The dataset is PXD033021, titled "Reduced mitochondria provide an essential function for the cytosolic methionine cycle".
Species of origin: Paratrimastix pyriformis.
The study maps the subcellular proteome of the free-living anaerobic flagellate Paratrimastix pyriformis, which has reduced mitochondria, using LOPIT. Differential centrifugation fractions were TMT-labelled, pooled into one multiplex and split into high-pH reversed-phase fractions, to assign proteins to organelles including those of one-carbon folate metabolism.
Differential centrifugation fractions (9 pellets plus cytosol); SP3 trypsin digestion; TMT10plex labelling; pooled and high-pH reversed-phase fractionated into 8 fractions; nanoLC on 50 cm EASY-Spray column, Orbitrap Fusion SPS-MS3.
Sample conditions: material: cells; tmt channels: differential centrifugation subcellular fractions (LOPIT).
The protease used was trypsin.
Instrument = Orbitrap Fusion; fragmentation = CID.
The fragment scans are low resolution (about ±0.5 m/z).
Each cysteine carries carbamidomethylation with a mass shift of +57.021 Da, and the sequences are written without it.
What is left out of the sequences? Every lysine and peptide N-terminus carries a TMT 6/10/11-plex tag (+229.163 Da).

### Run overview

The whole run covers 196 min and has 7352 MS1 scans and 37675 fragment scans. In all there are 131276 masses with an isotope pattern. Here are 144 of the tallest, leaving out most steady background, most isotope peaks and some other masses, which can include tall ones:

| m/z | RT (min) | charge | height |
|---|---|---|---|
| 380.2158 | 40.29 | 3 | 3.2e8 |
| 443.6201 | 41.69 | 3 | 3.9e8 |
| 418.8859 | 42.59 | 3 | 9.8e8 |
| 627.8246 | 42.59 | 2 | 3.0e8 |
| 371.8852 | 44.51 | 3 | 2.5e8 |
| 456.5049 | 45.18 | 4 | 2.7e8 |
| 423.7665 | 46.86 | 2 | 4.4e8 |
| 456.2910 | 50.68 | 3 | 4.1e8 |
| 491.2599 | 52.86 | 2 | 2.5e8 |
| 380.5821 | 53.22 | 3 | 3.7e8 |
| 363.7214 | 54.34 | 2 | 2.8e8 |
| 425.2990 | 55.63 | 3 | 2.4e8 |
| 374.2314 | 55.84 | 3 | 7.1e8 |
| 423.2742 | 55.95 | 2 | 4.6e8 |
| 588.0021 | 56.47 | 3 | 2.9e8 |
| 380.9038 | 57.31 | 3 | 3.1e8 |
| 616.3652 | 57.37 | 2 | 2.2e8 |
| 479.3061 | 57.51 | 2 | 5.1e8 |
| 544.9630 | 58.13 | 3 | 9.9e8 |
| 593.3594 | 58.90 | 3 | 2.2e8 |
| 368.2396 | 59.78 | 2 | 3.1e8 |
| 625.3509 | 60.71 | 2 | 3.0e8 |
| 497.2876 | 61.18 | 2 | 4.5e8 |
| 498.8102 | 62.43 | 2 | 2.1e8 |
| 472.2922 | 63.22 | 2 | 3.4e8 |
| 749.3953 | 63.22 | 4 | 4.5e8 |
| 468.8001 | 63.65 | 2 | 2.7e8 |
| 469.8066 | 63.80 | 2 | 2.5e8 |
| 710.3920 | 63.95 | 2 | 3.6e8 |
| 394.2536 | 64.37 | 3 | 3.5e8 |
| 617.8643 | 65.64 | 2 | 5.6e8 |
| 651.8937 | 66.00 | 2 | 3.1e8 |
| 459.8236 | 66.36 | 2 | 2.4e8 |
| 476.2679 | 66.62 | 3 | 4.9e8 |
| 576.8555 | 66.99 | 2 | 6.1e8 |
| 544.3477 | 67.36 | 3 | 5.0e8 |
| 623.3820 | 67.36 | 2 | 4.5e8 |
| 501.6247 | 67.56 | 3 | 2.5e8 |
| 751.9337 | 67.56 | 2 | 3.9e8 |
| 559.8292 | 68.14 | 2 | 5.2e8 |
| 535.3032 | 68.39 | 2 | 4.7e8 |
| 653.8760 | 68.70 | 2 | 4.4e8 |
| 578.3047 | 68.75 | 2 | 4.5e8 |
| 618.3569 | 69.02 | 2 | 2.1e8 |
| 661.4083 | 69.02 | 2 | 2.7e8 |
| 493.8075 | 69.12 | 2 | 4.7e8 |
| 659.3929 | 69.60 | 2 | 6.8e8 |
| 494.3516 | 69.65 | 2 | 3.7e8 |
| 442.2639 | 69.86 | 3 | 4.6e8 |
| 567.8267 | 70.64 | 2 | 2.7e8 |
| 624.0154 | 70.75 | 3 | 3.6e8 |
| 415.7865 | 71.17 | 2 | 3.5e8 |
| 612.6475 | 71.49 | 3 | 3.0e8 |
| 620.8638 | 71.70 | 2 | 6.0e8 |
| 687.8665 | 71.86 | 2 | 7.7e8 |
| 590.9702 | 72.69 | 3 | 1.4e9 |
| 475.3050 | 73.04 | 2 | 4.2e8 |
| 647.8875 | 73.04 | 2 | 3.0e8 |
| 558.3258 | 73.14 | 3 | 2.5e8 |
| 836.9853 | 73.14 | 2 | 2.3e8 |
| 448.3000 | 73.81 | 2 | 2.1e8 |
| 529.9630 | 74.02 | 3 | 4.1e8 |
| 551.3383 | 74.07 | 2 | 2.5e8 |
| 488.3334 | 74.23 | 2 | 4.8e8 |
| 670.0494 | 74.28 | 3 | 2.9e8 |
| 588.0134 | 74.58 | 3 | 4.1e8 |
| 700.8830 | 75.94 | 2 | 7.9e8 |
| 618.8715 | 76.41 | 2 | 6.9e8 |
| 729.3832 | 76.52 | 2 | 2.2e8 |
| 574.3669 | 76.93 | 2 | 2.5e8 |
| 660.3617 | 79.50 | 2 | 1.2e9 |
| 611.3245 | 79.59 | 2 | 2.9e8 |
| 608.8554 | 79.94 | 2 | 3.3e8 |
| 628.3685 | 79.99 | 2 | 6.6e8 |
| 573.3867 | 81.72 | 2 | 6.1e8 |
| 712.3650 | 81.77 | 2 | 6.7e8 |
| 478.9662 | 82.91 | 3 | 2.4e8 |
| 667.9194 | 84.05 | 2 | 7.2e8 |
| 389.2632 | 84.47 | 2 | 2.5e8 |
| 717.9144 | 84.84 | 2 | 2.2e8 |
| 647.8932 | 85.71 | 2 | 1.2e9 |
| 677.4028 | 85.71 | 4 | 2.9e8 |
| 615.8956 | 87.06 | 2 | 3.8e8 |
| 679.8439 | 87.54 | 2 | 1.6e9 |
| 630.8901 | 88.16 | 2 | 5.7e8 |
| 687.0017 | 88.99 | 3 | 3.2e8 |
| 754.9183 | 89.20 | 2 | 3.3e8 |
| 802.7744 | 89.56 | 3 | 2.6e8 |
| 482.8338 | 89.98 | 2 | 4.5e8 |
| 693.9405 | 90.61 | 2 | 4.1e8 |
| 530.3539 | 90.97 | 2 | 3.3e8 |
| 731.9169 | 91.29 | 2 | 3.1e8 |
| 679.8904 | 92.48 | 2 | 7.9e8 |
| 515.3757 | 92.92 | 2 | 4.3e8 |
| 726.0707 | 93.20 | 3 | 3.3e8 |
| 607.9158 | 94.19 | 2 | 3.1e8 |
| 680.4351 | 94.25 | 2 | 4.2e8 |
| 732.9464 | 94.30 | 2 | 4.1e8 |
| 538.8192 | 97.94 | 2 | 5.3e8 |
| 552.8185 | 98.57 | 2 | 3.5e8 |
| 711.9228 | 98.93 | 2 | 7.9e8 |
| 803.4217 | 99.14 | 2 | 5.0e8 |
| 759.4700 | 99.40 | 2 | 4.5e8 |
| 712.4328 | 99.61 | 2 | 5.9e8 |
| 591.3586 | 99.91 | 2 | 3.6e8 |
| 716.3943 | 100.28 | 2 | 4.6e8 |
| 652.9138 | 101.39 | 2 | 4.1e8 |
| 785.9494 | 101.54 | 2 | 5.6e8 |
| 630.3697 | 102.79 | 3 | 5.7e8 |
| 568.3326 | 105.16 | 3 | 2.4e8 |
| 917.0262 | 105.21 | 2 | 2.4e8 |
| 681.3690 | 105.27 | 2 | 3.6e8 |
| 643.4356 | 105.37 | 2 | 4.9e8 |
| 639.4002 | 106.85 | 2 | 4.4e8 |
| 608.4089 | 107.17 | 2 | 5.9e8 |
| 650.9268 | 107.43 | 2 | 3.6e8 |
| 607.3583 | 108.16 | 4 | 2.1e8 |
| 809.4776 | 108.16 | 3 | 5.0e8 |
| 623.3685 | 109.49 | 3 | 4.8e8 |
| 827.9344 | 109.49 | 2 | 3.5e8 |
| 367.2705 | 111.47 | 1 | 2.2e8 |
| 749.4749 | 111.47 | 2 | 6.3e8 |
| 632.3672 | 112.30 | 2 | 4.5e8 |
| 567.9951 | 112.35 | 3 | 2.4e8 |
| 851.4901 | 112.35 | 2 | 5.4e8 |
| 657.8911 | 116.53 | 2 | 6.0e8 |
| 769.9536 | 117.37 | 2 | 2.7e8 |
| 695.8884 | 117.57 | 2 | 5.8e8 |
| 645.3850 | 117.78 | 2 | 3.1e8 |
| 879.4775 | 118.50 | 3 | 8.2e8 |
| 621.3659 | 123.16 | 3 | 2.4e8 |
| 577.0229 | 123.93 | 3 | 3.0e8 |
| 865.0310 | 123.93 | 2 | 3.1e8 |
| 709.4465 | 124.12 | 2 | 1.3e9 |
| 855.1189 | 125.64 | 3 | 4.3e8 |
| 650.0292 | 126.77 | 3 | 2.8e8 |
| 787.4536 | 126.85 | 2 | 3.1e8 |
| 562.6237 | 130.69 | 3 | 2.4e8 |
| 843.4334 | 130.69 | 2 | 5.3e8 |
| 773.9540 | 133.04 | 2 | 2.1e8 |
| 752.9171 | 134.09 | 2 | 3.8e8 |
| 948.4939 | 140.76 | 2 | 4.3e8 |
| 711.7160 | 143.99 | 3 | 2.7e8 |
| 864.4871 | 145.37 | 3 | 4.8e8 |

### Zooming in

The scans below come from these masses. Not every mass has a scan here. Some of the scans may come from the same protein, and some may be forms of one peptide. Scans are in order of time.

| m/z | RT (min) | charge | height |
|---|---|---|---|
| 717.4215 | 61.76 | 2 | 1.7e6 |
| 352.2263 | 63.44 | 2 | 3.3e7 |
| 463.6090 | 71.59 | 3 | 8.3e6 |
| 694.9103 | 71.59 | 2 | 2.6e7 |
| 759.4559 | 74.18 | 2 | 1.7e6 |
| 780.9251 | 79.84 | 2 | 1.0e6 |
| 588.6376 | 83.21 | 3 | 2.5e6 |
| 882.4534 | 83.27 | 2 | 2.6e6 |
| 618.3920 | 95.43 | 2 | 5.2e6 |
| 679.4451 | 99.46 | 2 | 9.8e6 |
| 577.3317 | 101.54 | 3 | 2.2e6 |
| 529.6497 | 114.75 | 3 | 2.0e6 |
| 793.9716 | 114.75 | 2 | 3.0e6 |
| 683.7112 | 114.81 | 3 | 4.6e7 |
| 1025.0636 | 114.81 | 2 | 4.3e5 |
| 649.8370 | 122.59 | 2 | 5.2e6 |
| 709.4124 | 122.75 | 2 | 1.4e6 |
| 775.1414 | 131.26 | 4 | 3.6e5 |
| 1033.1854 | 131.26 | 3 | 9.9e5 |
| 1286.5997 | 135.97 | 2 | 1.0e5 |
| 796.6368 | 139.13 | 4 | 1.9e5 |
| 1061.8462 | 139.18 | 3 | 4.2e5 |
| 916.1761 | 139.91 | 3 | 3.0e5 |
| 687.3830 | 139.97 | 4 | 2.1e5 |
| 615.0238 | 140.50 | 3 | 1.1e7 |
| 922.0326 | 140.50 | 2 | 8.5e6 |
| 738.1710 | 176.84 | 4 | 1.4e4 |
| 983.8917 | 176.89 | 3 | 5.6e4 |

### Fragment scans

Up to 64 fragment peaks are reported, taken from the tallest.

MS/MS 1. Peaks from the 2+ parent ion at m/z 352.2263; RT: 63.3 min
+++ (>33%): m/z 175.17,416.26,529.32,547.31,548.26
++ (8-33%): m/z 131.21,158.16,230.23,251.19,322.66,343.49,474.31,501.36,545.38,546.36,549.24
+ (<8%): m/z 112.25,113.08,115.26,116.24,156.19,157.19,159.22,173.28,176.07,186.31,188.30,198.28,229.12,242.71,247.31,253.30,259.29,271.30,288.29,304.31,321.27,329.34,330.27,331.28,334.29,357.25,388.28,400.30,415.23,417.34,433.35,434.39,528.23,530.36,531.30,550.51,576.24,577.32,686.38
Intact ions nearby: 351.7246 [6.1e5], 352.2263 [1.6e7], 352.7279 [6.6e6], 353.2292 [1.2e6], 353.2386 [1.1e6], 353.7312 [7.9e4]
Peptide call: no peptide assigned

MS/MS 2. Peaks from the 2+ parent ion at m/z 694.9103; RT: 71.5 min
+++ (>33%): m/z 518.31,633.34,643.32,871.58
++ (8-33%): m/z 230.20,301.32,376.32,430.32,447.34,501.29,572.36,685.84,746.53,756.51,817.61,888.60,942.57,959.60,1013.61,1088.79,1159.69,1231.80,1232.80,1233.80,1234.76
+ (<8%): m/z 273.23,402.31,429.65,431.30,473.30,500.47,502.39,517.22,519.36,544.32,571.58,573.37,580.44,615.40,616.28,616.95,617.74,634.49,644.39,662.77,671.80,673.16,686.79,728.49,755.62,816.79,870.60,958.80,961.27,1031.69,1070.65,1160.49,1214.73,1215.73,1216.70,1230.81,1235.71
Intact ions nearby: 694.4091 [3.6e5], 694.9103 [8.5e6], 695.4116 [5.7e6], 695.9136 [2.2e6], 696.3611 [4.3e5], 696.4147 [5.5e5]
Peptide call: AEAAAIDAAK (confidence 99%)
Fragment annotation: a1 (273.23), b1 (301.32), y1 (376.32), a2 (402.31), b2 (430.32), b2 13C (431.30), y2 (447.34), a3 (473.30), y3-18 (500.47), b3 (501.29), b3 13C (502.39), y3 (518.31), y3 13C (519.36), a4 (544.32), b4 (572.36), b4 13C (573.37), y4 (633.34), y4 13C (634.49), b5 (643.32), b5 13C (644.39), parent-18^2 (685.84), y5 (746.53), b6 (756.51), y6 (817.61), y7-18 (870.60), b7 (871.58), y7 (888.60), b8 (942.57), y8 (959.60), b9 (1013.61), y9-18 (1070.65), y9 (1088.79)

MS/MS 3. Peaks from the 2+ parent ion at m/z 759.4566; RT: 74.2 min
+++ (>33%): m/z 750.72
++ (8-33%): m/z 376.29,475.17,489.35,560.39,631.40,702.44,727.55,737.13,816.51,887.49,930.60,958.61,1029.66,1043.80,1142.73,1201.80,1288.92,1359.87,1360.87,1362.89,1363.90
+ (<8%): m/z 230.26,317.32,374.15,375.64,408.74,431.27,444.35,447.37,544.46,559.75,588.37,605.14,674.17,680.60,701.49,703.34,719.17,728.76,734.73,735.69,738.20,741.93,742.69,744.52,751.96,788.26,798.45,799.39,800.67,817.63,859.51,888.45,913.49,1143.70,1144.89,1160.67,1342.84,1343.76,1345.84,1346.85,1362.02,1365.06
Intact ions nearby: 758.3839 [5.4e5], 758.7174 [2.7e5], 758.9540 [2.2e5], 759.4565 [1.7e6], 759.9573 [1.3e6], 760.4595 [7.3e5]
Peptide call: SGTLNNAAALK (confidence 99%)
Fragment annotation: b1 (317.32), b2 (374.15), y1 (376.29), y6^2 (408.74), a3 (447.37), b3 (475.17), y2 (489.35), y3 (560.39), b4 (588.37), y4 (631.40), y5 or b5 (702.44), parent-18^2 (750.72), b6-18 (798.45), b6-17 (799.39), y6 (816.51), y6 13C (817.63), a7 (859.51), b7 (887.49), b7 13C (888.45), y7-17 (913.49), y7 (930.60), b8 (958.61), b9 (1029.66), y8 (1043.80), b10 (1142.73), b10 13C (1143.70), y10 (1201.80)

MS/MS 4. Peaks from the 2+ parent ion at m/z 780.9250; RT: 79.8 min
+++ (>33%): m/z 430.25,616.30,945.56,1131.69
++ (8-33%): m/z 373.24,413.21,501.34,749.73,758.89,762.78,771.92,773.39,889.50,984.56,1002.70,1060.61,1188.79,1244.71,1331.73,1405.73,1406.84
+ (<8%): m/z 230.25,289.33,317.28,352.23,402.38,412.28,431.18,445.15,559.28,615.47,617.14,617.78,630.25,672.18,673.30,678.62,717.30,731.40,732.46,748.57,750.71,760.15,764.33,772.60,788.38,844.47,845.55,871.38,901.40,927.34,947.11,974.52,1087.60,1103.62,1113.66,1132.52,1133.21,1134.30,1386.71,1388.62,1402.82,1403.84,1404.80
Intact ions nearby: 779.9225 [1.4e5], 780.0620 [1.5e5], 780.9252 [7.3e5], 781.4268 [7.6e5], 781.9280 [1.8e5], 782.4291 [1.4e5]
Peptide call: SIADTATLEPGTR (confidence 98%)
Fragment annotation: a1 (289.33), b1 (317.28), a2 (402.38), y4-17 (413.21), y4 or b2 (430.25), b3 (501.34), y5 (559.28), b4 (616.30), b4 13C (617.14), b5 (717.30), parent-18^2 (771.92), y7 (773.39), b6 (788.38), y8 (844.47), y8 13C (845.55), b7-18 (871.38), b7 (889.50), y9 (945.56), a8 (974.52), b8-18 (984.56), b8 (1002.70), y10 (1060.61), a9 (1103.62), y11 or b9 (1131.69), y12 (1244.71), b12 (1386.71)

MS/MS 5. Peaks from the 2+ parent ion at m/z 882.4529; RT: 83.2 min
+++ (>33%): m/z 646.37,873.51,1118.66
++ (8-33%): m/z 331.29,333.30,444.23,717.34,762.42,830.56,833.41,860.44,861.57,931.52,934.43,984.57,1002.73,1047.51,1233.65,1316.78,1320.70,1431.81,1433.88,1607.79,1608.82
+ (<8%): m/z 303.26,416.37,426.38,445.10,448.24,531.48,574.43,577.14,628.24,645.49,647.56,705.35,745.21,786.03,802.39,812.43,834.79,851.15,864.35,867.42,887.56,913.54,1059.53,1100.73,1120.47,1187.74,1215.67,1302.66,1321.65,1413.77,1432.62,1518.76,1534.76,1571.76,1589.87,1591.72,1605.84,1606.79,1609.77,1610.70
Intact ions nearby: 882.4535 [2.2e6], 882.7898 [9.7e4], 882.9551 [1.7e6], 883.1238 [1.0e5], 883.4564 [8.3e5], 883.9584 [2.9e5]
Peptide call: TISDALTAGQEDSAR (confidence 99%)
Fragment annotation: a1 (303.26), b1 (331.29), y3 (333.30), a2 (416.37), b2-18 (426.38), b2 (444.23), b2 13C (445.10), y4 (448.24), b3 (531.48), b4 (646.37), b4 13C (647.56), y6 (705.35), b5 or y14^2 (717.34), y7 (762.42), b6-18 (812.43), b6 (830.56), y8 (833.41), parent-18^2 (873.51), b7-18 (913.54), b7 (931.52), y9 (934.43), b8-18 (984.57), b8 (1002.73), y10 (1047.51), b9 (1059.53), y11-18 (1100.73), y11 (1118.66), b10 (1187.74), y12-18 (1215.67), y12 (1233.65), y13-18 (1302.66), b11 (1316.78), y13 (1320.70), y13 13C (1321.65), b12-18 (1413.77), b12 (1431.81), b12 13C (1432.62), y14 (1433.88), b13 (1518.76), b14-18 (1571.76), b14 (1589.87)

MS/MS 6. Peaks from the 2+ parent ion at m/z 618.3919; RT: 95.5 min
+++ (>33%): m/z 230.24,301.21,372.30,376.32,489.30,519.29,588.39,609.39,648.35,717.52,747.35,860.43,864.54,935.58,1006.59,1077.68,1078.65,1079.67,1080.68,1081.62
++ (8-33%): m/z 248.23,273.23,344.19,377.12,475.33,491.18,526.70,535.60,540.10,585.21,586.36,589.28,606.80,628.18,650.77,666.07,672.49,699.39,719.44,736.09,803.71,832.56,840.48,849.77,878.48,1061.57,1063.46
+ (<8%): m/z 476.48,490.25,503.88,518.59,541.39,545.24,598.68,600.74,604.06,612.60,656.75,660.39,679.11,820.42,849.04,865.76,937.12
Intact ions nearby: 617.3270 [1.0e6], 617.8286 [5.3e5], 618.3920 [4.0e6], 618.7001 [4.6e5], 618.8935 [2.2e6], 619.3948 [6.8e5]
Peptide call: AAFEVIK (confidence 99%)
Fragment annotation: a1 (273.23), b1 (301.21), a2 (344.19), b2 (372.30), y1 (376.32), y2 (489.30), y2 13C (490.25), a3 (491.18), b3 (519.29), y3 (588.39), y3 13C (589.28), parent-18^2 (609.39), b4 (648.35), y4-18 (699.39), y4 (717.52), a5 (719.44), b5 (747.35), b6 (860.43), y5 (864.54), y6 (935.58)

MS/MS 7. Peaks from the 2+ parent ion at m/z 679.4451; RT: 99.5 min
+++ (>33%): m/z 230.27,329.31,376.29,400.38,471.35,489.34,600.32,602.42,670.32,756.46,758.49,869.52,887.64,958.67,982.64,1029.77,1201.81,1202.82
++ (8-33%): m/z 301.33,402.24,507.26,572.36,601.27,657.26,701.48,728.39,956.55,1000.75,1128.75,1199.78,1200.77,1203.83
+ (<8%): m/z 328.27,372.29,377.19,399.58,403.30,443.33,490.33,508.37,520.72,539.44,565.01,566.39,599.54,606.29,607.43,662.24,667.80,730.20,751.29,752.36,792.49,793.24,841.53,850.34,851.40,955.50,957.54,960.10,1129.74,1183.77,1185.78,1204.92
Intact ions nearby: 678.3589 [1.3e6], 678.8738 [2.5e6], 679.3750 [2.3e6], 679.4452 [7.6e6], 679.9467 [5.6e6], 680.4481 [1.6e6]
Peptide call: VAAEGVLLK (confidence 99%)
Fragment annotation: a1 (301.33), b1 (329.31), a2 (372.29), y1 (376.29), y1 13C (377.19), b2 (400.38), a3 (443.33), b3 (471.35), y2 (489.34), y2 13C (490.33), a4 (572.36), b4 (600.32), b4 13C (601.27), y3 (602.42), b5 (657.26), parent-18^2 (670.32), y4 (701.48), a6 (728.39), b6 (756.46), y5 (758.49), a7 (841.53), b7 (869.52), y6 (887.64), y7 (958.67), b8 (982.64), y8 (1029.77)

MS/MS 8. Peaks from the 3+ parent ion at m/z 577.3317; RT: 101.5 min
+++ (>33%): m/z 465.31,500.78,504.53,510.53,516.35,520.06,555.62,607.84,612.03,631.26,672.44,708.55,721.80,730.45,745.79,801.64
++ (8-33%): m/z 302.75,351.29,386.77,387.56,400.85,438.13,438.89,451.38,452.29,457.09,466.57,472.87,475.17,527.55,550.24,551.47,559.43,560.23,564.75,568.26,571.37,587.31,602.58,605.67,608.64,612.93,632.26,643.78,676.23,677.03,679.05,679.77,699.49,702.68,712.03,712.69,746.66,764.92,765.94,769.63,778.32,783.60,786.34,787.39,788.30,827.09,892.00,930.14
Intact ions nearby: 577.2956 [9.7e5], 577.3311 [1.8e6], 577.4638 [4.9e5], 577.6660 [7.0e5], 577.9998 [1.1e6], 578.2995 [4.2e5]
Peptide call: RFAPVEAVDEVIR (confidence 99%)
Fragment annotation: b3^2 (302.75), b4^2 (351.29), b6^2 (465.31), b7^2 (500.78), y4 (516.35), b9^2 (607.84), y5 (631.26), y5 13C (632.26), b10^2 (672.44), b11^2 (721.80), y6 (730.45), y7 (801.64)

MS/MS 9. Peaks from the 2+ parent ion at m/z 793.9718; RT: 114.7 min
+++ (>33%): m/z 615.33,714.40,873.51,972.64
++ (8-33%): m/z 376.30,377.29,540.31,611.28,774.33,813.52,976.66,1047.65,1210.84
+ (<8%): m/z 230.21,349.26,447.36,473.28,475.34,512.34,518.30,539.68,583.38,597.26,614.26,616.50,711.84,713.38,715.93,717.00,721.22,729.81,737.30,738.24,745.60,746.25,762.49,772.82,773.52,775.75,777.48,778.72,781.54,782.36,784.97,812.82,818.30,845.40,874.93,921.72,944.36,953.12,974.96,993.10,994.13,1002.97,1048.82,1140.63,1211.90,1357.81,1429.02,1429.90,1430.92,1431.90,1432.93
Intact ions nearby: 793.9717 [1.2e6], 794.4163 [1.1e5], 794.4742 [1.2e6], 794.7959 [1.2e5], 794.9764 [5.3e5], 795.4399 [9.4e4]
Peptide call: FYAYVVPAAK (confidence 99%)
Fragment annotation: a1 (349.26), y1 (376.30), b1 (377.29), y2 (447.36), a2 (512.34), y3 (518.30), b2 (540.31), a3 (583.38), b3 (611.28), y4 (615.33), y4 13C (616.50), y5 (714.40), b4 (774.33), parent-18^2 (784.97), y6 (813.52), a5 (845.40), b5 (873.51), b6 (972.64), y7 (976.66), y8 (1047.65), y8 13C (1048.82), b8 (1140.63), y9 (1210.84), y9 13C (1211.90)

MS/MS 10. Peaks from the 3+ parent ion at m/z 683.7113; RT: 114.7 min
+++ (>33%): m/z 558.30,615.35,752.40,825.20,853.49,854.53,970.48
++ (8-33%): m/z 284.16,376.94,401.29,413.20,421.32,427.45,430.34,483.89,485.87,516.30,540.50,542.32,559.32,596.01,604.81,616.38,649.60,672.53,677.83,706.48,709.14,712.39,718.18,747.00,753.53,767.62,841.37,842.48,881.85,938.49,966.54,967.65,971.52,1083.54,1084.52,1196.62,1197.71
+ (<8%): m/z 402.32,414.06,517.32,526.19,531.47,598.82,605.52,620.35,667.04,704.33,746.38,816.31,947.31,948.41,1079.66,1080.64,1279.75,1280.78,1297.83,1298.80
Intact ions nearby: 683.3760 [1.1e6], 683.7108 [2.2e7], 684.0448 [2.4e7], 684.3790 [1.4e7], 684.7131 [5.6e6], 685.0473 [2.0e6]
Peptide call: EAQPGEELLTHVDLLR (confidence 99%)
Fragment annotation: y6^2 (376.94), y3 (401.29), b6^2 (421.32), y7^2 (427.45), b2 (430.34), y8^2 (483.89), b7^2 (485.87), y4 (516.30), y4 13C (517.32), y9-18^2 (531.47), y9^2 (540.50), b8^2 (542.32), b3 (558.30), b3 13C (559.32), y10-18^2 (596.01), b9^2 (598.82), y10^2 (604.81), y5 (615.35), y5 13C (616.38), b10^2 (649.60), parent-18^3 (677.83), b5 (712.39), b11^2 (718.18), y13^2 (746.38), y6 (752.40), b12^2 (767.62), b13^2 (825.20), b6 (841.37), b6 13C (842.48), y7 (853.49), y7 13C (854.53), b14^2 (881.85), b15^2 (938.49), y8 (966.54), b7 (970.48), b7 13C (971.52), y9 (1079.66), b8 (1083.54), b8 13C (1084.52), b9 (1196.62), b9 13C (1197.71), b10-18 (1279.75), b10-18 13C (1280.78), b10 (1297.83), b10 13C (1298.80)

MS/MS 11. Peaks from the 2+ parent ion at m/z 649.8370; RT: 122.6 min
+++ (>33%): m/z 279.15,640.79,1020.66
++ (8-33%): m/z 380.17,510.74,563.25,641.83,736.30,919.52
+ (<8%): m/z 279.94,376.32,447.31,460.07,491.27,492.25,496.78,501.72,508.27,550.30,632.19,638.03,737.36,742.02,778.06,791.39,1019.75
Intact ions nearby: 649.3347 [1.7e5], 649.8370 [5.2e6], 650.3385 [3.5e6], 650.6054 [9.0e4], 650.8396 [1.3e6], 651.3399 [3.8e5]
Peptide call: GYLPMQTPY (confidence 99%)
Fragment annotation: y2 (279.15), y3 (380.17), y4 (508.27), b3 (563.25), parent-18^2 (640.79), y6 (736.30), y6 13C (737.36), b5 (791.39), b6 (919.52), b7 (1020.66)

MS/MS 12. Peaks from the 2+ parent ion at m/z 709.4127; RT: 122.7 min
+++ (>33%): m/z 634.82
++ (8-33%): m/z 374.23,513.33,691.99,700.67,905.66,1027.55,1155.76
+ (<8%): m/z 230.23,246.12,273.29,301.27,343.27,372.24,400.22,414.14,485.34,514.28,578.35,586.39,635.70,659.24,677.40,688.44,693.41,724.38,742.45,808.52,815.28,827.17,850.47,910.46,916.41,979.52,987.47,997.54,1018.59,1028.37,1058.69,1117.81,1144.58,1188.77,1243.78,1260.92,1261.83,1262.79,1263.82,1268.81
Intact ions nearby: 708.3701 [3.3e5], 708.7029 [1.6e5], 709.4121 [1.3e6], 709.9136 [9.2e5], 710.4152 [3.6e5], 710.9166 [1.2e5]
Peptide call: AVLPNWSFVR (confidence 99%)
Fragment annotation: b1 (301.27), b2 (400.22), a3 (485.34), b3 (513.33), b3 13C (514.28), parent-18^2 (700.67), y7 (905.66), y8 (1018.59), y9 (1117.81)

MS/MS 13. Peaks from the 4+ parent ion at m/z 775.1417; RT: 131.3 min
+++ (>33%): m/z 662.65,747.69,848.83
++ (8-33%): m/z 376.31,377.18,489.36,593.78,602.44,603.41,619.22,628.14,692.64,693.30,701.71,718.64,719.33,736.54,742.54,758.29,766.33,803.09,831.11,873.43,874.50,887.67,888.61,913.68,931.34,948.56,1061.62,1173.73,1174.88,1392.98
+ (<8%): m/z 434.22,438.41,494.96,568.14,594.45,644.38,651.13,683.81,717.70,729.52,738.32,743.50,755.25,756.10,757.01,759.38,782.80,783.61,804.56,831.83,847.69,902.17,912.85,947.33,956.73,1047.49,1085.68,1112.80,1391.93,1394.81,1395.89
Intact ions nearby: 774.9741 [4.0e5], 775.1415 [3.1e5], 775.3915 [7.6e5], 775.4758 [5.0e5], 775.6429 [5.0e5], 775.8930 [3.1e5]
Peptide call: VQDADDPDTSEMAGLSTFIIDDKR (confidence 99%)
Fragment annotation: y5^2 (438.41), y6^2 (494.96), b9^2 (593.78), y8^2 (619.22), y9^2 (662.65), y18^3 (742.54), y11^2 (747.69), b5 or b12-18^2 (758.29), b13^2 (803.09), y13^2 (848.83), b6 (873.43), b6 13C (874.50), y14^2 (912.85), b16^2 (931.34), y15^2 (956.73), b8 (1085.68)

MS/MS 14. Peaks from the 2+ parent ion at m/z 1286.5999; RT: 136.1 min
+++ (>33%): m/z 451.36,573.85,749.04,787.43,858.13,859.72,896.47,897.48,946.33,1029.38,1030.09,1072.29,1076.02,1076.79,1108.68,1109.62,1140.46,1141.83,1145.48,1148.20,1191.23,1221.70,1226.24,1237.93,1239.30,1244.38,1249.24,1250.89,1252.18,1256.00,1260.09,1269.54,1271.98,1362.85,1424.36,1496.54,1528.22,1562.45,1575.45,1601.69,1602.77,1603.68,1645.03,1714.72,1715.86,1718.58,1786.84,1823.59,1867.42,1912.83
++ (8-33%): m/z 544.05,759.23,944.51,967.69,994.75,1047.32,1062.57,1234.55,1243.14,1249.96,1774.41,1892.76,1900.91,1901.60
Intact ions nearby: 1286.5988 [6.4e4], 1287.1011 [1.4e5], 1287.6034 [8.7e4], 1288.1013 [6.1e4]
Peptide call: WASVNAIGQMCNDFSPDFQR (confidence 70%)
Fragment annotation: b5 (787.43), y14^2 (858.13), y7 (896.47), y13 (1601.69), y13 13C (1602.77), y14 (1714.72), y14 13C (1715.86), b15-18 (1892.76)

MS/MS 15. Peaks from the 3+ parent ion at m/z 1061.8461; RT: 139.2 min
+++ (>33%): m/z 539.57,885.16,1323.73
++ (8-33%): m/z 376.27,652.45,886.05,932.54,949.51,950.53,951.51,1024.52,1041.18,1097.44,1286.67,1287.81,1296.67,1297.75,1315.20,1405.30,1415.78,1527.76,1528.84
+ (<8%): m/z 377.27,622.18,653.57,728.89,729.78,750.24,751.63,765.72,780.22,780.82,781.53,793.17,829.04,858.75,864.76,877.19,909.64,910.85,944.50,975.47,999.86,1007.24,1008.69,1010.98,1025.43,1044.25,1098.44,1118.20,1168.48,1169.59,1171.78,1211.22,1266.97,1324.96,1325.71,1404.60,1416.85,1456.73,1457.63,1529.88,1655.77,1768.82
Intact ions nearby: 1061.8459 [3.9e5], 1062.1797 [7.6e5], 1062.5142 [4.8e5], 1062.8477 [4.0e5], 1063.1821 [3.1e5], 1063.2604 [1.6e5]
Peptide call: FMNQSIM(ox)AQCAQLEDFDEQLYK (confidence 99%)
Fragment annotation: y1 (376.27), y2 (539.57), y3 (652.45), y3 13C (653.57), y11^2 (829.04), y12^2 (864.76), b13^2 (885.16), y5 (909.64), b6-18 (932.54), y13^2 (944.50), b14^2 (949.51), b6 (950.53), b6 13C (951.51), b15^2 (1007.24), y14^2 (1008.69), y6 (1024.52), y6 13C (1025.43), y15^2 (1044.25), b7 (1097.44), b7 13C (1098.44), b8 (1168.48), b8 13C (1169.59), y7 (1171.78), y8 (1286.67), y8 13C (1287.81), b9 (1296.67), b9 13C (1297.75), y9 (1415.78), y9 13C (1416.85), b10 (1456.73), b10 13C (1457.63), b11 (1527.76), y10 (1528.84), y10 13C (1529.88), b12 (1655.77), b13 (1768.82)

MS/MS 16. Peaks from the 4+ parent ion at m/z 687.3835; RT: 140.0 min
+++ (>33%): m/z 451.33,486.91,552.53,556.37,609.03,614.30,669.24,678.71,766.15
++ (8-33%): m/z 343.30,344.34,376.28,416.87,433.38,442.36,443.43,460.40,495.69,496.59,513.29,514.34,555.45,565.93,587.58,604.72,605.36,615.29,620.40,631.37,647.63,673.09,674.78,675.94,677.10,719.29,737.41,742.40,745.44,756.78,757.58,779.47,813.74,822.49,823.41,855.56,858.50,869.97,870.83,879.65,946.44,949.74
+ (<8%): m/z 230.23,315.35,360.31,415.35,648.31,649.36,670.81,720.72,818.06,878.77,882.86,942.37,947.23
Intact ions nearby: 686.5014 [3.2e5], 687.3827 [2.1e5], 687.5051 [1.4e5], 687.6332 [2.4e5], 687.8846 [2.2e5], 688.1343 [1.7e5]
Peptide call: APSYALSALIYQQQQLQTPQLR (confidence 99%)
Fragment annotation: b5^2 (360.31), y4 (513.29), y4 13C (514.34), b9^2 (552.53), y9^2 (556.37), b10^2 (609.03), y5 (614.30), y5 13C (615.29), y10^2 or a4 (620.40), b4 (648.31), b5 (719.29), y6 (742.40), y12^2 (766.15), y13^2 (822.49), y7 (855.56), y14^2 (878.77), b15^2 (946.44)

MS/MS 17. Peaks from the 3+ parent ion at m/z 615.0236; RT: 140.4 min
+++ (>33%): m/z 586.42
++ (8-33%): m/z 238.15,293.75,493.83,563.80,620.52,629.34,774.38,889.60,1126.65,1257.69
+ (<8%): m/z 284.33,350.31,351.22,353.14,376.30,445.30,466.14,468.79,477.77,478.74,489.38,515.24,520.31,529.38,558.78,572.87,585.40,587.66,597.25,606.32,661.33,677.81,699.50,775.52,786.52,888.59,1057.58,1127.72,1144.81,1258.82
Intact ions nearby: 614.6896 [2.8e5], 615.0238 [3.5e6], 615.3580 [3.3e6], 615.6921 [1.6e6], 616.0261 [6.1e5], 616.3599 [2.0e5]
Peptide call: NMWIDPASLPLK (confidence 99%)
Fragment annotation: b2^2 (238.15), y3^2 (293.75), y4^2 (350.31), y1 (376.30), y7-18^2 (468.79), y7^2 (477.77), y2 (489.38), b6^2 (493.83), b7^2 (529.38), b8-18^2 (563.80), b8^2 (572.87), y3 (586.42), b9-18^2 (620.52), b9^2 (629.34), b3 (661.33), b10^2 (677.81), y4 (699.50), b4 (774.38), b4 13C (775.52), y5 (786.52), b5 (889.60), b7 (1057.58), b8-18 (1126.65), b8-18 13C (1127.72), b9 (1257.69), b9 13C (1258.82)

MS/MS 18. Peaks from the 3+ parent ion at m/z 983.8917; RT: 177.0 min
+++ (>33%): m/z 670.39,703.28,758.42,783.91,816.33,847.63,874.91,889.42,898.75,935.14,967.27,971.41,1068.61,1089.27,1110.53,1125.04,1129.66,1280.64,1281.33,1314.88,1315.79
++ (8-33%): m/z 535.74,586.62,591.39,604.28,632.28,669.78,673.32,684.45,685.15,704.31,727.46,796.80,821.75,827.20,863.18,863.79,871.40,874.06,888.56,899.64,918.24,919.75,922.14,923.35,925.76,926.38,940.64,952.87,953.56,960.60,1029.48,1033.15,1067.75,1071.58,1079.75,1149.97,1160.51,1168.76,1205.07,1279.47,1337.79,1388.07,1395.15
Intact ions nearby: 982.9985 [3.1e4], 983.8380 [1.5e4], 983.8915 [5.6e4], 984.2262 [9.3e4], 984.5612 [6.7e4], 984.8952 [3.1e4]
Peptide call: LTAAQLAATGNPLLAGLDAAALAQLESR (confidence 90%)
Fragment annotation: y5 (632.28), y6 (703.28), y6 13C (704.31), y7 (816.33), y19^2 (940.64), y10 (1029.48), b21^2 (1067.75), b25^2 (1280.64), y13 (1314.88), y13 13C (1315.79)

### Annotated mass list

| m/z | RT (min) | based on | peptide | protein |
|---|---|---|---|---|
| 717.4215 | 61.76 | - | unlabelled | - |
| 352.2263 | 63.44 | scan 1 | unlabelled | - |
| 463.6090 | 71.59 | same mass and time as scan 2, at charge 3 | AEAAAIDAAK | serine--tRNA ligase (A0ABQ8UAB9) |
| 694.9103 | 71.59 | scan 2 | AEAAAIDAAK | serine--tRNA ligase (A0ABQ8UAB9) |
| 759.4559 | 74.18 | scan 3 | SGTLNNAAALK | serine--tRNA ligase (A0ABQ8UAB9) |
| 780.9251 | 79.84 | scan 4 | SIADTATLEPGTR | Ran-binding protein 6 (A0ABQ8UEQ8) |
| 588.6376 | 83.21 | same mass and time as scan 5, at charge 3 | TISDALTAGQEDSAR | Ran-binding protein 6 (A0ABQ8UEQ8) |
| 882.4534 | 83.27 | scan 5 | TISDALTAGQEDSAR | Ran-binding protein 6 (A0ABQ8UEQ8) |
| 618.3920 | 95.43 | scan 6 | AAFEVIK | Ran-binding protein 6 (A0ABQ8UEQ8) |
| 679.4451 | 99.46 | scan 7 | VAAEGVLLK | Ran-binding protein 6 (A0ABQ8UEQ8) |
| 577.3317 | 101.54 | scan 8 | RFAPVEAVDEVIR | serine--tRNA ligase (A0ABQ8UAB9) |
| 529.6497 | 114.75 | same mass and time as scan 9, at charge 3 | FYAYVVPAAK | Ran-binding protein 6 (A0ABQ8UEQ8) |
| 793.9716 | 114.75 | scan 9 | FYAYVVPAAK | Ran-binding protein 6 (A0ABQ8UEQ8) |
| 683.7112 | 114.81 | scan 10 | EAQPGEELLTHVDLLR | serine--tRNA ligase (A0ABQ8UAB9) |
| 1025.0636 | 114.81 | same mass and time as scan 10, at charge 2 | EAQPGEELLTHVDLLR | serine--tRNA ligase (A0ABQ8UAB9) |
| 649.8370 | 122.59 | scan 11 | GYLPMQTPY | serine--tRNA ligase (A0ABQ8UAB9) |
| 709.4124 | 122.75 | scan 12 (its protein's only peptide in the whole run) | AVLPNWSFVR | MYND-type domain-containing protein (A0ABQ8UQ21) (rests on one peptide) |
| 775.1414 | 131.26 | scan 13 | VQDADDPDTSEMAGLSTFIIDDKR | Ran-binding protein 6 (A0ABQ8UEQ8) |
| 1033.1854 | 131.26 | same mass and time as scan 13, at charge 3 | VQDADDPDTSEMAGLSTFIIDDKR | Ran-binding protein 6 (A0ABQ8UEQ8) |
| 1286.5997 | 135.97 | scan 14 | WASVNAIGQMCNDFSPDFQR (uncertain) | Ran-binding protein 6 (A0ABQ8UEQ8), if the peptide is right |
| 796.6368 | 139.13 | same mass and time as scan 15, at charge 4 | FMNQSIM(ox)AQCAQLEDFDEQLYK | serine--tRNA ligase (A0ABQ8UAB9) |
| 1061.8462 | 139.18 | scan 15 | FMNQSIM(ox)AQCAQLEDFDEQLYK | serine--tRNA ligase (A0ABQ8UAB9) |
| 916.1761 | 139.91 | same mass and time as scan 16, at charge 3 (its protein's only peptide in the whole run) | APSYALSALIYQQQQLQTPQLR | Vacuolar fusion protein MON1 A (A0ABQ8UXI4) (rests on one peptide) |
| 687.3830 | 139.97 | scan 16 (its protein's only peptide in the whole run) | APSYALSALIYQQQQLQTPQLR | Vacuolar fusion protein MON1 A (A0ABQ8UXI4) (rests on one peptide) |
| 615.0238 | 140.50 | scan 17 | NMWIDPASLPLK | serine--tRNA ligase (A0ABQ8UAB9) |
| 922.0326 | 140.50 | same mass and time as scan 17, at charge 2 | NMWIDPASLPLK | serine--tRNA ligase (A0ABQ8UAB9) |
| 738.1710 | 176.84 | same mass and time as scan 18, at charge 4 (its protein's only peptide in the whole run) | LTAAQLAATGNPLLAGLDAAALAQLESR | Helicase ATP-binding domain-containing protein (A0ABQ8UIV7) (rests on one peptide) |
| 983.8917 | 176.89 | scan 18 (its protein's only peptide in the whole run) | LTAAQLAATGNPLLAGLDAAALAQLESR | Helicase ATP-binding domain-containing protein (A0ABQ8UIV7) (rests on one peptide) |

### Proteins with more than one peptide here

- Scans 2, 3, 8, 10, 11, 15 and 17: 7 peptides of serine--tRNA ligase (PAPYR_8621, A0ABQ8UAB9). These scans cover residues 47-59, 93-102, 161-176, 220-250, 274-285 and 356-366 of its 519 residues.
- Scans 4, 5, 6, 7, 9 and 13: 6 peptides of Ran-binding protein 6 (PAPYR_8082, A0ABQ8UEQ8). These scans cover residues 88-96, 288-302, 348-360, 748-771, 800-809 and 883-889 of its 1201 residues. Scan 14 may belong here too.